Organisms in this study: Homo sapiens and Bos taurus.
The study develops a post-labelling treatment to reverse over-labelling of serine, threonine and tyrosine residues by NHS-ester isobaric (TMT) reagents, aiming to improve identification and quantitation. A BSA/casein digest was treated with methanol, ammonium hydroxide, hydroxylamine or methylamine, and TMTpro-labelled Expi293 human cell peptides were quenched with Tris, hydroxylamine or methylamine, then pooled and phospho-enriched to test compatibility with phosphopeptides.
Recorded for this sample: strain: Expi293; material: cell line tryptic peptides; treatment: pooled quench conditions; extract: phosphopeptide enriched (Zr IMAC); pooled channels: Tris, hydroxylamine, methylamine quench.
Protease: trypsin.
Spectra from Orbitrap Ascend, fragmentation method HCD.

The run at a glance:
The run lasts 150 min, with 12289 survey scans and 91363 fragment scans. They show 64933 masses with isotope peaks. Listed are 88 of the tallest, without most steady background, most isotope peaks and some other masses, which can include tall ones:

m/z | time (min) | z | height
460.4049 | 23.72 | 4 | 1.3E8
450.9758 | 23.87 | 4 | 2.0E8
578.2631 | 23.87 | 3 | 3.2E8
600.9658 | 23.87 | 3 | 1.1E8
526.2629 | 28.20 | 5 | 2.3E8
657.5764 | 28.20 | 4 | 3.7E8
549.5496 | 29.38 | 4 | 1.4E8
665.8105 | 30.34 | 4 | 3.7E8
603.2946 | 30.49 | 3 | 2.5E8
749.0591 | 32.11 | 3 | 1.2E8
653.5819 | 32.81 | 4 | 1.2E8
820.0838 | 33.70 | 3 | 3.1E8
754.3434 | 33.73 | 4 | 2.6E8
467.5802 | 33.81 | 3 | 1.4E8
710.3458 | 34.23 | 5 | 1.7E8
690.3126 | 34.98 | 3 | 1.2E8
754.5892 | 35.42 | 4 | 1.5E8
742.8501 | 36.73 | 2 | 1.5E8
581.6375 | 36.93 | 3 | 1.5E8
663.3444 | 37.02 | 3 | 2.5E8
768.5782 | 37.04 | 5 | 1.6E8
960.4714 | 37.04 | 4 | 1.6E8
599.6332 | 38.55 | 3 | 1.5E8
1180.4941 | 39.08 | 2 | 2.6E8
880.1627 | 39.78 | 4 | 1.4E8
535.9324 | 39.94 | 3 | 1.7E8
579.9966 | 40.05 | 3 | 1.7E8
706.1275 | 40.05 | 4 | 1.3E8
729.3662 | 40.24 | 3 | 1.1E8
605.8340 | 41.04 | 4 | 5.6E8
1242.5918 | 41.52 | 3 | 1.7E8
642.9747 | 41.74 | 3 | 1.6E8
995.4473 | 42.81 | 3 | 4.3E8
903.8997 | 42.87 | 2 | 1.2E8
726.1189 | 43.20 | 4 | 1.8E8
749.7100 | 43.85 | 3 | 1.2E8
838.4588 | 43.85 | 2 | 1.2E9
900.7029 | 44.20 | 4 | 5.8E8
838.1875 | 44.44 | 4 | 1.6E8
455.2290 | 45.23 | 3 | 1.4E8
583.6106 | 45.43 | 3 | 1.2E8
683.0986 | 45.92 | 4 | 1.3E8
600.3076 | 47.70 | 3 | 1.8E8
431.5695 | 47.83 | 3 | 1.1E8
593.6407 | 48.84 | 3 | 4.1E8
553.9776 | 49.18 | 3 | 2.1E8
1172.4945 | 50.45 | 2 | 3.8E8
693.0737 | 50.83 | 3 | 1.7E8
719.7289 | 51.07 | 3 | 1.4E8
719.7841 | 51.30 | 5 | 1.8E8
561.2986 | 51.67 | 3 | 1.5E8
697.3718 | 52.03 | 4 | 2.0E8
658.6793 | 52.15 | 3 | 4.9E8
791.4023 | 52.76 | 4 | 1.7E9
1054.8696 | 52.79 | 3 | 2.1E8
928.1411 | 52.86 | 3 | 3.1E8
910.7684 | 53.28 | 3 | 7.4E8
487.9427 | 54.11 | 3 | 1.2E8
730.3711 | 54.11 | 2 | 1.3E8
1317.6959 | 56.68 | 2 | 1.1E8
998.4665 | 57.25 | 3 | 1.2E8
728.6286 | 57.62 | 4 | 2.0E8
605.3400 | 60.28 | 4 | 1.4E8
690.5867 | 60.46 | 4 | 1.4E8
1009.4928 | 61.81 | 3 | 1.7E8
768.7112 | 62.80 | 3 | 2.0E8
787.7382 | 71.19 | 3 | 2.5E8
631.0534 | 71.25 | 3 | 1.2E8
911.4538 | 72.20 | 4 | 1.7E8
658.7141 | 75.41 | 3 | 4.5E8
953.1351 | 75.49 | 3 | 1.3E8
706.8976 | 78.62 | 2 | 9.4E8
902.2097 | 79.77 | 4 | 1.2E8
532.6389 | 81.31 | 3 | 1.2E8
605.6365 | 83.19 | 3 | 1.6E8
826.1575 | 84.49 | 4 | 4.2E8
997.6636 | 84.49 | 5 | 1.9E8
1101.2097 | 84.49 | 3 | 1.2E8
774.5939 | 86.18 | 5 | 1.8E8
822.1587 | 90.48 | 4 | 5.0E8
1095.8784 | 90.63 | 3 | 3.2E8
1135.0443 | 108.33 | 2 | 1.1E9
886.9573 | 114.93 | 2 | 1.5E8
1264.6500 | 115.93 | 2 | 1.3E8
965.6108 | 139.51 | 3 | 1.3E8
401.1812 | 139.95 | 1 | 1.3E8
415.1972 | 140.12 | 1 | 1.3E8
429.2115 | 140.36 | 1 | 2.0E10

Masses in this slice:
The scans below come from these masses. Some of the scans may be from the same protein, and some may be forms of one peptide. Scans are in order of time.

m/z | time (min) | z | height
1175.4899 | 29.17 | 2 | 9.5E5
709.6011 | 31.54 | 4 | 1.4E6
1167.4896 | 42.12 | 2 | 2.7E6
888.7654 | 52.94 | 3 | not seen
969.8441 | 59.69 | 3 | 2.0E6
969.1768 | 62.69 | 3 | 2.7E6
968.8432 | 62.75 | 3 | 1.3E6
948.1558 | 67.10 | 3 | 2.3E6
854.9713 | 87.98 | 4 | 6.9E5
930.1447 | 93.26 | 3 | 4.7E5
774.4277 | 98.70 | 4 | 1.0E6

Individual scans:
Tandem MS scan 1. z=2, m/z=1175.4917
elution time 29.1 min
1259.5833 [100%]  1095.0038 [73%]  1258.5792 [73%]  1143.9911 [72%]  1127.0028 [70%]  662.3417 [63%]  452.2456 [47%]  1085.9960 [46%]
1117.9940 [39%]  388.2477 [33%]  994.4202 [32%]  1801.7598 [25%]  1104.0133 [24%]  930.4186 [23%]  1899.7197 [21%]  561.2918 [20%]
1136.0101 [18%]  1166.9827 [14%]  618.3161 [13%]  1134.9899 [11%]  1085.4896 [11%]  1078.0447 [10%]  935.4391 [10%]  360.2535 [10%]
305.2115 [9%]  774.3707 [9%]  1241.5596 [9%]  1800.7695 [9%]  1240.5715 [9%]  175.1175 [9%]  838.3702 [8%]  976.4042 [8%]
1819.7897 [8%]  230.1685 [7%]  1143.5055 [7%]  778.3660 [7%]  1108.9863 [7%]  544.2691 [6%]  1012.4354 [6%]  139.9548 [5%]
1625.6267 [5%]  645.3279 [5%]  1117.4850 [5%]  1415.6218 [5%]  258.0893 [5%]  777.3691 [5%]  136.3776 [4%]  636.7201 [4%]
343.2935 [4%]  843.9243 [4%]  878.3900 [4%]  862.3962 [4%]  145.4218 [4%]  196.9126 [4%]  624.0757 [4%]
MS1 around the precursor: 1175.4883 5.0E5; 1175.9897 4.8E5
Hits:
  [TMTpro]-M[Oxidation]PC[Carbamidomethyl]ESS[Phospho]PPESADTPTSTR (75%)
  [TMTpro]-M[Oxidation]PC[Carbamidomethyl]ES[Phospho]SPPESADTPTSTR (15%)
Same sequence; the site is what is uncertain.
Marked peaks under the best match:
| m/z | ion |
|---|---|
| 175.12 | y1+ |
| 305.21 | cleaved tag |
| 452.25 | b1+ |
| 544.27 | y5-NH3+ |
| 561.29 | y5+ |
| 645.33 | b3-CH4SO+ |
| 662.34 | y6+ |
| 774.37 | b4-CH4SO+ |
| 777.37 | y7+ |
| 838.37 | b4+ |
| 935.44 | y9+ |
| 994.42 | b6-H3PO4+ |
| 1166.98 | prec-NH3++ |
| 1240.57 | y12-H2O+ |
| 1241.56 | y12-NH3+ |
| 1258.58 | y12+ |
| 1259.58 | y12+ isotope |
| 1800.77 | y17-H3PO4+ |

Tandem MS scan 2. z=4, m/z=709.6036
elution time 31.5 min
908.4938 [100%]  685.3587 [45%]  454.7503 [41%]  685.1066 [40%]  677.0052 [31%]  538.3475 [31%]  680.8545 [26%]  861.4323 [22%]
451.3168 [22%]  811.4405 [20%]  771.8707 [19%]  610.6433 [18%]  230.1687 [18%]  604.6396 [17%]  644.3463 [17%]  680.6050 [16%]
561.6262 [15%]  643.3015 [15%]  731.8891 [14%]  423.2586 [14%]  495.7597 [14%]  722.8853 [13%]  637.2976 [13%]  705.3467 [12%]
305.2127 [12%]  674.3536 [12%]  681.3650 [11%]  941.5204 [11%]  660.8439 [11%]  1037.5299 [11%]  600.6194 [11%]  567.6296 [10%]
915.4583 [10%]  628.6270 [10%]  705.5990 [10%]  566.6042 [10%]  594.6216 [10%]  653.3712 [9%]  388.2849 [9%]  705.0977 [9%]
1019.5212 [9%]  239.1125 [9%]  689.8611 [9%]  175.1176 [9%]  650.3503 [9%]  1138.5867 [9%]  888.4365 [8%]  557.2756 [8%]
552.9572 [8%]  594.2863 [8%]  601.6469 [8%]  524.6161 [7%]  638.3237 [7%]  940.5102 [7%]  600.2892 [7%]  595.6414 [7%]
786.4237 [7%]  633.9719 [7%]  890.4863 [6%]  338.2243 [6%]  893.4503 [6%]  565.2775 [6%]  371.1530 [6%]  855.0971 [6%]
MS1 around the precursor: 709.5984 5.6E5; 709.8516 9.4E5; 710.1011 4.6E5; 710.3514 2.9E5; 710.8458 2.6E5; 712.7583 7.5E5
Hits:
  [TMTpro]-LTRTS[Phospho]GETTQTHTEPTGDSK[TMTpro] (80%)
  [TMTpro]-LTRT[Phospho]SGETTQTHTEPTGDSK[TMTpro] (15%)
Same sequence; the site is what is uncertain.
Marked peaks under the best match:
| m/z | ion |
|---|---|
| 239.11 | int TH |
| 305.21 | cleaved tag |
| 338.22 | b3++ |
| 371.15 | int PTGD |
| 423.26 | b5-H3PO4++ |
| 451.32 | y1+ |
| 454.75 | y6++ |
| 538.35 | y2+ |
| 565.28 | b7++ |
| 566.60 | b12+++ |
| 600.29 | b13+++ |
| 600.62 | b13+++ isotope |
| 638.32 | y9++ |
| 643.30 | b14+++ |
| 653.37 | y3+ |
| 681.37 | b10-H3PO4++ |
| 685.11 | prec-H3PO4++++ |
| 685.36 | prec-H3PO4++++ isotope |
| 705.10 | prec-H2O++++ |
| 705.35 | prec-NH3++++ |
| 705.60 | prec-NH3++++ isotope |
| 731.89 | b11-H3PO4++ |
| 771.87 | b11-H2O++ |
| 811.44 | y5+ |
| 890.49 | y6-H2O+ |
| 908.49 | y6+ |
| 915.46 | b14-H3PO4++ |
| 1019.52 | y7-H2O+ |
| 1037.53 | y7+ |
| 1138.59 | y8+ |

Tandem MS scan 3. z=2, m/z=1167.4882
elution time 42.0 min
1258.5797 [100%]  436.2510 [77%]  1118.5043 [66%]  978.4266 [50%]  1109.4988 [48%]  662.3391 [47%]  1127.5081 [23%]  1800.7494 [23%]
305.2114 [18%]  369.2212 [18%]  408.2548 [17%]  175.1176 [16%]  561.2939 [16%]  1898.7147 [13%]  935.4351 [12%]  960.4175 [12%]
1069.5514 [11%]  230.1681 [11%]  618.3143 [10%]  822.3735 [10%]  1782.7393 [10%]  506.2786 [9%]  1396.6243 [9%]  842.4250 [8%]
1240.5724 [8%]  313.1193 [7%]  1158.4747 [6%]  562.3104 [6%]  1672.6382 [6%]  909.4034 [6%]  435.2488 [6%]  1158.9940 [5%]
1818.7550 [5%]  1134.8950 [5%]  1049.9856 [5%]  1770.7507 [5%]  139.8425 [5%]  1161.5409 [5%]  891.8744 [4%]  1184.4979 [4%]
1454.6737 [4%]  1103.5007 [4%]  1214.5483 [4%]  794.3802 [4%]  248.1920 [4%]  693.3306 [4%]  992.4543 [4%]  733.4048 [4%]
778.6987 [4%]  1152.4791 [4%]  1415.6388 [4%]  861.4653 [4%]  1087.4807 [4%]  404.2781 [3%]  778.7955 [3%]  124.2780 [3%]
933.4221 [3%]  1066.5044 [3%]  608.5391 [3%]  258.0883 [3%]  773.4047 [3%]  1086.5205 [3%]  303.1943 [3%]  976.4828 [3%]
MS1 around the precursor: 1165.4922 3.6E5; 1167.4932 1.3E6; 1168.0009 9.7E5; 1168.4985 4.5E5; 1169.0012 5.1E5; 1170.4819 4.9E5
Hits:
  [TMTpro]-MPC[Carbamidomethyl]ESS[Phospho]PPESADTPTSTR (98%)
Marked peaks:
| m/z | ion |
|---|---|
| 175.12 | y1+ |
| 258.09 | int PC[Carbamidomethyl] |
| 305.21 | cleaved tag |
| 408.25 | a1+ |
| 436.25 | b1+ |
| 561.29 | y5+ |
| 662.34 | y6+ |
| 693.33 | b3+ |
| 794.38 | a4+ |
| 822.37 | b4+ |
| 909.40 | b5+ |
| 935.44 | y9+ |
| 978.43 | b6-H3PO4+ |
| 1118.50 | prec-H3PO4++ |
| 1158.47 | prec-H2O++ |
| 1240.57 | y12-H2O+ |
| 1258.58 | y12+ |
| 1672.64 | b12+ |
| 1800.75 | y17-H3PO4+ |
| 1898.71 | y17+ |

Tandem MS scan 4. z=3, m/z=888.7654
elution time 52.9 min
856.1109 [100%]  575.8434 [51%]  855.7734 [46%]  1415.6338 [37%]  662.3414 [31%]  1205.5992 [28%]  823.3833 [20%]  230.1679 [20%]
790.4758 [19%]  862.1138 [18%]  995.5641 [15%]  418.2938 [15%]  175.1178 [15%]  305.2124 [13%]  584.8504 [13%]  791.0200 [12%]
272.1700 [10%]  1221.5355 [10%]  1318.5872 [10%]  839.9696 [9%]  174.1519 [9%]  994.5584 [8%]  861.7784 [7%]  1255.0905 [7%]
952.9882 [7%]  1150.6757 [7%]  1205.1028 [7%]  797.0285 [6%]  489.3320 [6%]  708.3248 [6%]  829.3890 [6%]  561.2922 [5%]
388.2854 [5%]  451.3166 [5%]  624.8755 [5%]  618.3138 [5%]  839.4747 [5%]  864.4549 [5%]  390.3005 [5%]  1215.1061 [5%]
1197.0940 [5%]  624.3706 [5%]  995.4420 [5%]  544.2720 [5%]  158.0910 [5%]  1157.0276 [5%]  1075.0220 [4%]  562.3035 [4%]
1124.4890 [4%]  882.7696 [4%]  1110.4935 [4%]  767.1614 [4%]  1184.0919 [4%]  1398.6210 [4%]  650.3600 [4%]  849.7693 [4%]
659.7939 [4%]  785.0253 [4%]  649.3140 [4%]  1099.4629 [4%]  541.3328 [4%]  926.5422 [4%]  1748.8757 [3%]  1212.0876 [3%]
Hits:
  [TMTpro]-IAC[Carbamidomethyl]K[TMTpro]S[Phospho]PPPESMDTPTSTR picked at isotope +1 (99%)
Marked peaks:
| m/z | ion |
|---|---|
| 158.09 | y1-NH3+ |
| 175.12 | y1+ |
| 305.21 | cleaved tag |
| 390.30 | a1+ |
| 418.29 | b1+ |
| 489.33 | b2+ |
| 541.33 | b4++ |
| 544.27 | y5-NH3+ |
| 561.29 | y5+ |
| 575.84 | b5-H3PO4++ |
| 624.37 | b6-H3PO4++ |
| 624.88 | b6-H3PO4++ isotope |
| 659.79 | y12++ |
| 662.34 | y6+ |
| 708.32 | y13++ |
| 855.77 | prec-H3PO4+++ |
| 856.11 | prec-H3PO4+++ isotope |
| 882.77 | prec-NH3+++ |
| 995.44 | y9+ |
| 1124.49 | y10+ |
| 1150.68 | b5-H3PO4+ |
| 1221.54 | y11+ |
| 1318.59 | y12+ |
| 1398.62 | y13-NH3+ |
| 1415.63 | y13+ |

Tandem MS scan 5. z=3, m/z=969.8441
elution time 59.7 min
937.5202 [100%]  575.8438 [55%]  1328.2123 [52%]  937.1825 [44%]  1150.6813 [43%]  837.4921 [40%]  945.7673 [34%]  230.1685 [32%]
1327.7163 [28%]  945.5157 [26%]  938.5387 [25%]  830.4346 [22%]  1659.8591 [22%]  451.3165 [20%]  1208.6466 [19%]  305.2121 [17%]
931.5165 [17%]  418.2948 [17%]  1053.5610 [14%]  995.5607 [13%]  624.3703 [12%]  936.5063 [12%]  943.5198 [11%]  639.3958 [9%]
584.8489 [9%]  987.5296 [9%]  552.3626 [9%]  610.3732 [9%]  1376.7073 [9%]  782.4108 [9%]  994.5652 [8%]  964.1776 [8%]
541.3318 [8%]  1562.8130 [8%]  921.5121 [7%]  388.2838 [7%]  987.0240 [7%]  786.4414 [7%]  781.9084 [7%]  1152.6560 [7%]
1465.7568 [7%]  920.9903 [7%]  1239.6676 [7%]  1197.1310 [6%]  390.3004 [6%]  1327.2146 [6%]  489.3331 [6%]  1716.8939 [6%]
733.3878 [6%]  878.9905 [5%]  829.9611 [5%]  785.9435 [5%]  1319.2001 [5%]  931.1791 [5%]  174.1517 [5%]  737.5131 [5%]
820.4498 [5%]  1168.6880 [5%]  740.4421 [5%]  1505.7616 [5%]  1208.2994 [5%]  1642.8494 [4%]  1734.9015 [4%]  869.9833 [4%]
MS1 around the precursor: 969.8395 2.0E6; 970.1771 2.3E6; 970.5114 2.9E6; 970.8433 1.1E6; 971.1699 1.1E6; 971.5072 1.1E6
Hits:
  [TMTpro]-IAC[Carbamidomethyl]K[TMTpro]S[Phospho]PPPESVDTPTSTK[TMTpro] (99%)
Marked peaks:
| m/z | ion |
|---|---|
| 305.21 | cleaved tag |
| 390.30 | a1+ |
| 418.29 | b1+ |
| 451.32 | y1+ |
| 489.33 | b2+ |
| 541.33 | b4++ |
| 552.36 | y2+ |
| 575.84 | b5-H3PO4++ |
| 624.37 | b6-H3PO4++ |
| 639.40 | y3+ |
| 733.39 | y11++ |
| 740.44 | y4+ |
| 781.91 | y12++ |
| 782.41 | y12++ isotope |
| 785.94 | b9-H3PO4++ |
| 786.44 | b9-H3PO4++ isotope |
| 830.43 | y13++ |
| 837.49 | y5+ |
| 878.99 | b11-H3PO4++ |
| 921.51 | y6-NH3+ |
| 936.51 | b12-H3PO4++ |
| 937.18 | prec-H3PO4+++ |
| 937.52 | prec-H3PO4+++ isotope |
| 938.54 | y6+ |
| 987.02 | b13-H3PO4++ |
| 987.53 | b13-H3PO4++ isotope |
| 1053.56 | y7+ |
| 1150.68 | b5-H3PO4+ |
| 1239.67 | y9+ |
| 1465.76 | y11+ |
| 1562.81 | y12+ |
| 1642.85 | y13-NH3+ |
| 1659.86 | y13+ |

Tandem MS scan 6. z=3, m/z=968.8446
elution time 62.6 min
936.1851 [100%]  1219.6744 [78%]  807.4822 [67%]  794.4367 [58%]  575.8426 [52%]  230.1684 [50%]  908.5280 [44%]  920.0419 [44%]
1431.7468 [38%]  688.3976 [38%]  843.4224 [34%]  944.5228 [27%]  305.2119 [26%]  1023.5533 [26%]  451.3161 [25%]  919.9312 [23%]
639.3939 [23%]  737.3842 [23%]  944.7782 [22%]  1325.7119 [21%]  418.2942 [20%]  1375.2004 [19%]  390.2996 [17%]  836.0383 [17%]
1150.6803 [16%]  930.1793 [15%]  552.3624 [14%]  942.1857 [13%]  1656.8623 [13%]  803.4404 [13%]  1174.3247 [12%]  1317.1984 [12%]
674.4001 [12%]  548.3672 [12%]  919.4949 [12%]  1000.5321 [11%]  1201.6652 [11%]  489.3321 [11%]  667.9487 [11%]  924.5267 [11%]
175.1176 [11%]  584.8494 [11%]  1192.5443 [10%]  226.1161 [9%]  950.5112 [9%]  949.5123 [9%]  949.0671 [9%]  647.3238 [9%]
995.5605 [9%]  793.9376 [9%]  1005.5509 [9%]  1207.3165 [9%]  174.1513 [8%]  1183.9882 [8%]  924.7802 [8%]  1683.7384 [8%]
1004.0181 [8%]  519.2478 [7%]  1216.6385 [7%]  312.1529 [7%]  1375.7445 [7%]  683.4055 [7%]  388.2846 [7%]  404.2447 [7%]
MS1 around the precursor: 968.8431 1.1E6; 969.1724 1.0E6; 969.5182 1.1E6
Hits:
  [TMTpro]-IAC[Carbamidomethyl]K[TMTpro]S[Phospho]PQPDPVDTPASTK[TMTpro] (99%)
Marked peaks:
| m/z | ion |
|---|---|
| 226.12 | int PQ |
| 305.21 | cleaved tag |
| 312.15 | int DPV |
| 390.30 | a1+ |
| 404.24 | y5++ |
| 418.29 | b1+ |
| 451.32 | y1+ |
| 489.33 | b2+ |
| 552.36 | y2+ |
| 575.84 | b5-H3PO4++ |
| 639.39 | y3+ |
| 688.40 | b7-H3PO4++ |
| 737.38 | b7++ |
| 794.44 | b9-H3PO4++ |
| 807.48 | y5+ |
| 843.42 | b9++ |
| 908.53 | y6+ |
| 936.19 | prec-H3PO4+++ |
| 1000.53 | b13-H3PO4++ |
| 1005.55 | y7-H2O+ |
| 1023.55 | y7+ |
| 1150.68 | b5-H3PO4+ |
| 1201.67 | y9-H2O+ |
| 1219.67 | y9+ |
| 1431.75 | y11+ |
| 1656.86 | y13+ |

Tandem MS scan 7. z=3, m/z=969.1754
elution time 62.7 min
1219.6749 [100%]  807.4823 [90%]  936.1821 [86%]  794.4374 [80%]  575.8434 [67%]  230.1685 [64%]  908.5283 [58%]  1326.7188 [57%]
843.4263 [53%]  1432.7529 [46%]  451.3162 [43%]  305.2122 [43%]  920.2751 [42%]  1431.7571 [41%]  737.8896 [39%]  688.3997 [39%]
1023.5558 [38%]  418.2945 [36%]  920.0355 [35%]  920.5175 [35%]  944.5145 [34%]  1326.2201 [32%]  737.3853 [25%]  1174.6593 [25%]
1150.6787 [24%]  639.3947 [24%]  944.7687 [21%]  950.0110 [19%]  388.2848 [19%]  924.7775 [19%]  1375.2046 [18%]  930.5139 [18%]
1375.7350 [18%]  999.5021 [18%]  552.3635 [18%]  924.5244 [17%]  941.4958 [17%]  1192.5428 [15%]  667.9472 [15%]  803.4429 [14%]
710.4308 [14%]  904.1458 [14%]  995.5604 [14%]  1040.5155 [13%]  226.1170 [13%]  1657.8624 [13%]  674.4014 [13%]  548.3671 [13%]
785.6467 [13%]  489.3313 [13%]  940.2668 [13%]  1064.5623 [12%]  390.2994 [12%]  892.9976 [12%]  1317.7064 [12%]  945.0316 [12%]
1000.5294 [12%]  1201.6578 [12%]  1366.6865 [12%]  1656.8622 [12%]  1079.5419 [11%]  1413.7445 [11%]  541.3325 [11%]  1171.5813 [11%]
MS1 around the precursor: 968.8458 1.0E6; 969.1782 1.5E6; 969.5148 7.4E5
Hits:
  [TMTpro]-IAC[Carbamidomethyl]K[TMTpro]S[Phospho]PQPDPVDTPASTK[TMTpro] picked at isotope +1 (99%)
Marked peaks:
| m/z | ion |
|---|---|
| 226.12 | int PQ |
| 305.21 | cleaved tag |
| 390.30 | a1+ |
| 418.29 | b1+ |
| 451.32 | y1+ |
| 489.33 | b2+ |
| 541.33 | b4++ |
| 552.36 | y2+ |
| 575.84 | b5-H3PO4++ |
| 639.39 | y3+ |
| 688.40 | b7-H3PO4++ |
| 710.43 | y4+ |
| 737.39 | b7++ |
| 737.89 | b7++ isotope |
| 794.44 | b9-H3PO4++ |
| 807.48 | y5+ |
| 843.43 | b9++ |
| 908.53 | y6+ |
| 936.18 | prec-H3PO4+++ |
| 950.01 | b12-H3PO4++ |
| 1000.53 | b13-H3PO4++ |
| 1023.56 | y7+ |
| 1040.52 | b13-H2O++ |
| 1150.68 | b5-H3PO4+ |
| 1201.66 | y9-H2O+ |
| 1219.67 | y9+ |
| 1413.74 | y11-H2O+ |
| 1431.76 | y11+ |
| 1432.75 | y11+ isotope |
| 1656.86 | y13+ |
| 1657.86 | y13+ isotope |

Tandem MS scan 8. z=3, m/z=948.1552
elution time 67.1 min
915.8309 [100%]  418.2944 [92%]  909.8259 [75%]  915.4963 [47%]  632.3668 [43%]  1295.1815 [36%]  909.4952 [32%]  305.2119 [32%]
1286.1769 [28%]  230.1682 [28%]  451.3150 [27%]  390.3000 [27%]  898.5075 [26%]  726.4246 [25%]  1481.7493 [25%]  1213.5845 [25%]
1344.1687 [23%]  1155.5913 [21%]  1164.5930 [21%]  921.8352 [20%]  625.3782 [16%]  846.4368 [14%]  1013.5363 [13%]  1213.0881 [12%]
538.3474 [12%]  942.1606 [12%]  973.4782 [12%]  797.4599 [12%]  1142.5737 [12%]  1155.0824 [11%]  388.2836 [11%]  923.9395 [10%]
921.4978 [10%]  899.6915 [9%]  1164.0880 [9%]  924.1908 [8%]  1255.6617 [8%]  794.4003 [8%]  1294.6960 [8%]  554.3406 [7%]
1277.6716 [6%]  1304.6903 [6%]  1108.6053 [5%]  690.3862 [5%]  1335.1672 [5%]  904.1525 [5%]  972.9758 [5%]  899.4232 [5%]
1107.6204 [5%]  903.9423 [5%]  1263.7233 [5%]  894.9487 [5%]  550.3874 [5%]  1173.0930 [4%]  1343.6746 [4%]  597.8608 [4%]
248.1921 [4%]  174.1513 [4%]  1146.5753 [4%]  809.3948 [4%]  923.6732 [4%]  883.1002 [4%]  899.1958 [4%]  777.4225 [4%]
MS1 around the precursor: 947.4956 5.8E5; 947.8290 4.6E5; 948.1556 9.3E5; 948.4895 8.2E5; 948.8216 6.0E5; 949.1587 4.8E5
Hits:
  [TMTpro]-IPC[Carbamidomethyl]K[TMTpro]SS[Phospho]PELEDTATSSK[TMTpro] (95%)
Marked peaks:
| m/z | ion |
|---|---|
| 305.21 | cleaved tag |
| 390.30 | a1+ |
| 418.29 | b1+ |
| 451.32 | y1+ |
| 538.35 | y2+ |
| 554.34 | b4++ |
| 597.86 | b5++ |
| 625.38 | y3+ |
| 632.37 | b6-H3PO4++ |
| 690.39 | int PC[Carbamidomethyl]K[TMTpro] |
| 726.42 | y4+ |
| 777.42 | int PC[Carbamidomethyl]K[TMTpro]S |
| 794.40 | b8++ |
| 797.46 | y5+ |
| 898.51 | y6+ |
| 915.50 | prec-H3PO4+++ |
| 915.83 | prec-H3PO4+++ isotope |
| 972.98 | b11++ |
| 1013.54 | y7+ |
| 1142.57 | y8+ |
| 1164.09 | y16-H3PO4++ |
| 1164.59 | y16-H3PO4++ isotope |
| 1213.09 | y16++ |
| 1213.58 | y16++ isotope |
| 1255.66 | y9+ |
| 1263.72 | b6-H3PO4+ |
| 1481.75 | y11+ |

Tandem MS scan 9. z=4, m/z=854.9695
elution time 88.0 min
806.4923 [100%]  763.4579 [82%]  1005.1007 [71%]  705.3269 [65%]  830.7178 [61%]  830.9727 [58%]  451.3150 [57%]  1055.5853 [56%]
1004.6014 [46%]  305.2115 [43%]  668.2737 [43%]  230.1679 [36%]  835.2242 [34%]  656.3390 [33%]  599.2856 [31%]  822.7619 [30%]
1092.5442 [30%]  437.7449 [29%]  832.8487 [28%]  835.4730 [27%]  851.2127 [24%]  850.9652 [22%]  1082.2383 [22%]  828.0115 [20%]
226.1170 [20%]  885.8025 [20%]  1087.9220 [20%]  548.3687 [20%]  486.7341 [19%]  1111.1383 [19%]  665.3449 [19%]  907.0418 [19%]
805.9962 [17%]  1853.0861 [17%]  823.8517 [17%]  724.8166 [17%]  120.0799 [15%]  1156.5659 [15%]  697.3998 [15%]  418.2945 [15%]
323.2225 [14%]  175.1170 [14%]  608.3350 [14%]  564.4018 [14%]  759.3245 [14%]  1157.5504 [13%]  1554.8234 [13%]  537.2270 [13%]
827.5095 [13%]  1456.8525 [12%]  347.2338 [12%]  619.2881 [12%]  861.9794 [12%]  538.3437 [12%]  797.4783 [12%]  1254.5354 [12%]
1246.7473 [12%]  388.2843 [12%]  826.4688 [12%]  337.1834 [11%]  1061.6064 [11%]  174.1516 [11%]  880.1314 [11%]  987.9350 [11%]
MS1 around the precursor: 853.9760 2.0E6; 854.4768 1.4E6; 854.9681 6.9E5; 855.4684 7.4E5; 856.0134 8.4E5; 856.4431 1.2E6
Hits:
  [TMTpro]-IAC[Carbamidomethyl]RS[Phospho]PQPDPVGTPTIFK[TMTpro]PQSK[TMTpro] (90%)
Marked peaks:
| m/z | ion |
|---|---|
| 120.08 | F immonium |
| 305.21 | cleaved tag |
| 418.29 | b1+ |
| 437.74 | b5-H3PO4++ |
| 451.32 | y1+ |
| 486.73 | b5++ |
| 538.34 | y2+ |
| 599.29 | b7++ |
| 656.34 | b9-H3PO4++ |
| 705.33 | b9++ |
| 763.46 | y4+ |
| 827.51 | y9++ |
| 828.01 | y9++ isotope |
| 1004.60 | y13++ |
| 1005.10 | y13++ isotope |

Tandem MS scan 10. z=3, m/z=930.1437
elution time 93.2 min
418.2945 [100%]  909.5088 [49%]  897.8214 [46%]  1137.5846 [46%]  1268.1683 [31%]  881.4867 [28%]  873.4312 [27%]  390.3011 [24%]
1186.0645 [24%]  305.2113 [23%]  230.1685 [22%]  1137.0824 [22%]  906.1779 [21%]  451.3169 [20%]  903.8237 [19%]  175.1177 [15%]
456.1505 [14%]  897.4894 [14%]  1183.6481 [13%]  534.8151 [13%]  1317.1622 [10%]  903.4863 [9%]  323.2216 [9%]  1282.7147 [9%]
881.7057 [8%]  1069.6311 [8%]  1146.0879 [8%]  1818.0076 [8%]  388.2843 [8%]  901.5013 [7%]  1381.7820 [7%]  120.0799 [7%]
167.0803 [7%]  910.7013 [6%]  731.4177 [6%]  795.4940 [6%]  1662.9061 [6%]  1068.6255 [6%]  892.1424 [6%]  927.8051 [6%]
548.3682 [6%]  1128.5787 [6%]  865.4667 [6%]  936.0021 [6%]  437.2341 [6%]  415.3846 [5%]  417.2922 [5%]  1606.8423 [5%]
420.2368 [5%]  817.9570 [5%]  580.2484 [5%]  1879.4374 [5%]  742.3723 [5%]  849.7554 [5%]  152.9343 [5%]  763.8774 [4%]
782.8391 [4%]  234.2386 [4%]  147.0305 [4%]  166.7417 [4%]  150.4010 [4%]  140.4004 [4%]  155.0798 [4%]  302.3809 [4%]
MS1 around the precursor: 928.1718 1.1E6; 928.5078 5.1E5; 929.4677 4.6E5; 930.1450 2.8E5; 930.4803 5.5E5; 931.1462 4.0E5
Hits:
  [TMTpro]-IPC[Carbamidomethyl]ES[Phospho]PPLEVVDTTASTK[TMTpro]R (90%)
Marked peaks:
| m/z | ion |
|---|---|
| 175.12 | y1+ |
| 305.21 | cleaved tag |
| 390.30 | a1+ |
| 418.29 | b1+ |
| 437.23 | int PPLE |
| 534.82 | y7++ |
| 795.49 | y4+ |
| 873.43 | b5-H3PO4+ |
| 897.49 | prec-H3PO4+++ |
| 909.51 | y14++ |
| 1068.63 | y7+ |
| 1069.63 | y7+ isotope |
| 1137.08 | y18-H3PO4++ |
| 1137.58 | y18-H3PO4++ isotope |
| 1183.65 | y8+ |
| 1186.06 | y18++ |
| 1282.71 | y9+ |
| 1381.78 | y10+ |
| 1818.01 | y14+ |

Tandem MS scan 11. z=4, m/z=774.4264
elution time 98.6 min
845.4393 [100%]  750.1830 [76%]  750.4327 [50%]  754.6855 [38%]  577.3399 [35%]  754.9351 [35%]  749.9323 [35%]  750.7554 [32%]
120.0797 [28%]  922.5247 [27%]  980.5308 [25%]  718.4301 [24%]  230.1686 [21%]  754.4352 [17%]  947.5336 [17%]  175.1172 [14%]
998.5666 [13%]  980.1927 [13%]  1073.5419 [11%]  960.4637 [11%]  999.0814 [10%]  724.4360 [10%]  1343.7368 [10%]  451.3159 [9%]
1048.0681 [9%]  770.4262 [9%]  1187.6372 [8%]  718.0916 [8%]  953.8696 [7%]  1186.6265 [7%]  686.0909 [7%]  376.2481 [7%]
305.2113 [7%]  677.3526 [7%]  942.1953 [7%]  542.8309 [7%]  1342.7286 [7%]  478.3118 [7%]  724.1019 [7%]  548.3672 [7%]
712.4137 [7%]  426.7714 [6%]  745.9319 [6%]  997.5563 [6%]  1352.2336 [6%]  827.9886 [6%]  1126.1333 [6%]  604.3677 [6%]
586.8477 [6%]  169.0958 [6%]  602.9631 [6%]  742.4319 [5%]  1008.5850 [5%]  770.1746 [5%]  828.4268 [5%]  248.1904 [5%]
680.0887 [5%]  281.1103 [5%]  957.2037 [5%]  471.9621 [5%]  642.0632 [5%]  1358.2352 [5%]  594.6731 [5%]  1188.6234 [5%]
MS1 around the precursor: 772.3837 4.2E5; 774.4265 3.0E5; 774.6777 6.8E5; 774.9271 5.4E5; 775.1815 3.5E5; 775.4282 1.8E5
Hits:
  [TMTpro]-AFK[TMTpro]ES[Phospho]PK[TMTpro]QILDPAASVTGSR (99%)
Marked peaks:
| m/z | ion |
|---|---|
| 120.08 | F immonium |
| 175.12 | y1+ |
| 305.21 | cleaved tag |
| 376.25 | b1+ |
| 478.31 | b3++ |
| 542.83 | b4++ |
| 577.34 | b5-H3PO4++ |
| 677.35 | y7+ |
| 712.41 | b10+++ |
| 749.93 | prec-H3PO4++++ |
| 750.18 | prec-H3PO4++++ isotope |
| 750.43 | prec-H3PO4++++ 2nd isotope |
| 750.76 | b11+++ |
| 770.17 | prec-NH3++++ |
| 770.43 | prec-NH3++++ isotope |
| 845.44 | y9+ |
| 922.52 | y15++ |
| 960.46 | y10+ |
| 1073.54 | y11+ |
| 1186.63 | y12+ |
| 1187.64 | y12+ isotope |

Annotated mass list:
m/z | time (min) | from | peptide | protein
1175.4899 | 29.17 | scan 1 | [TMTpro]-M[Oxidation]PC[Carbamidomethyl]ESS[Phospho]PPESADTPTSTR (site uncertain) | MKI67
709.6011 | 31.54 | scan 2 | [TMTpro]-LTRTS[Phospho]GETTQTHTEPTGDSK[TMTpro] (site uncertain) | MKI67
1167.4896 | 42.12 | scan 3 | [TMTpro]-MPC[Carbamidomethyl]ESS[Phospho]PPESADTPTSTR | MKI67
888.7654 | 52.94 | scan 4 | [TMTpro]-IAC[Carbamidomethyl]K[TMTpro]S[Phospho]PPPESMDTPTSTR picked at isotope +1 | MKI67
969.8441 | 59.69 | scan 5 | [TMTpro]-IAC[Carbamidomethyl]K[TMTpro]S[Phospho]PPPESVDTPTSTK[TMTpro] | MKI67
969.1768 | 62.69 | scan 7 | [TMTpro]-IAC[Carbamidomethyl]K[TMTpro]S[Phospho]PQPDPVDTPASTK[TMTpro] picked at isotope +1 | MKI67
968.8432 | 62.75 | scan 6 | [TMTpro]-IAC[Carbamidomethyl]K[TMTpro]S[Phospho]PQPDPVDTPASTK[TMTpro] | MKI67
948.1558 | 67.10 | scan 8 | [TMTpro]-IPC[Carbamidomethyl]K[TMTpro]SS[Phospho]PELEDTATSSK[TMTpro] | MKI67
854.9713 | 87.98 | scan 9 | [TMTpro]-IAC[Carbamidomethyl]RS[Phospho]PQPDPVGTPTIFK[TMTpro]PQSK[TMTpro] | MKI67
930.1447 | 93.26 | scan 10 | [TMTpro]-IPC[Carbamidomethyl]ES[Phospho]PPLEVVDTTASTK[TMTpro]R | MKI67
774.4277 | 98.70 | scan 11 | [TMTpro]-AFK[TMTpro]ES[Phospho]PK[TMTpro]QILDPAASVTGSR | MKI67

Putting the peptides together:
- Scans 1, 2, 3, 4, 5, 6, 7, 8, 9, 10 and 11: 9 peptides of Proliferation marker protein Ki-67 (MKI67, P46013). These scans cover residues 1127-1144, 1371-1388, 2101-2118, 2219-2240, 2340-2357, 2501-2520, 2524-2543, 2704-2722 and 2823-2839 of its 3256 residues.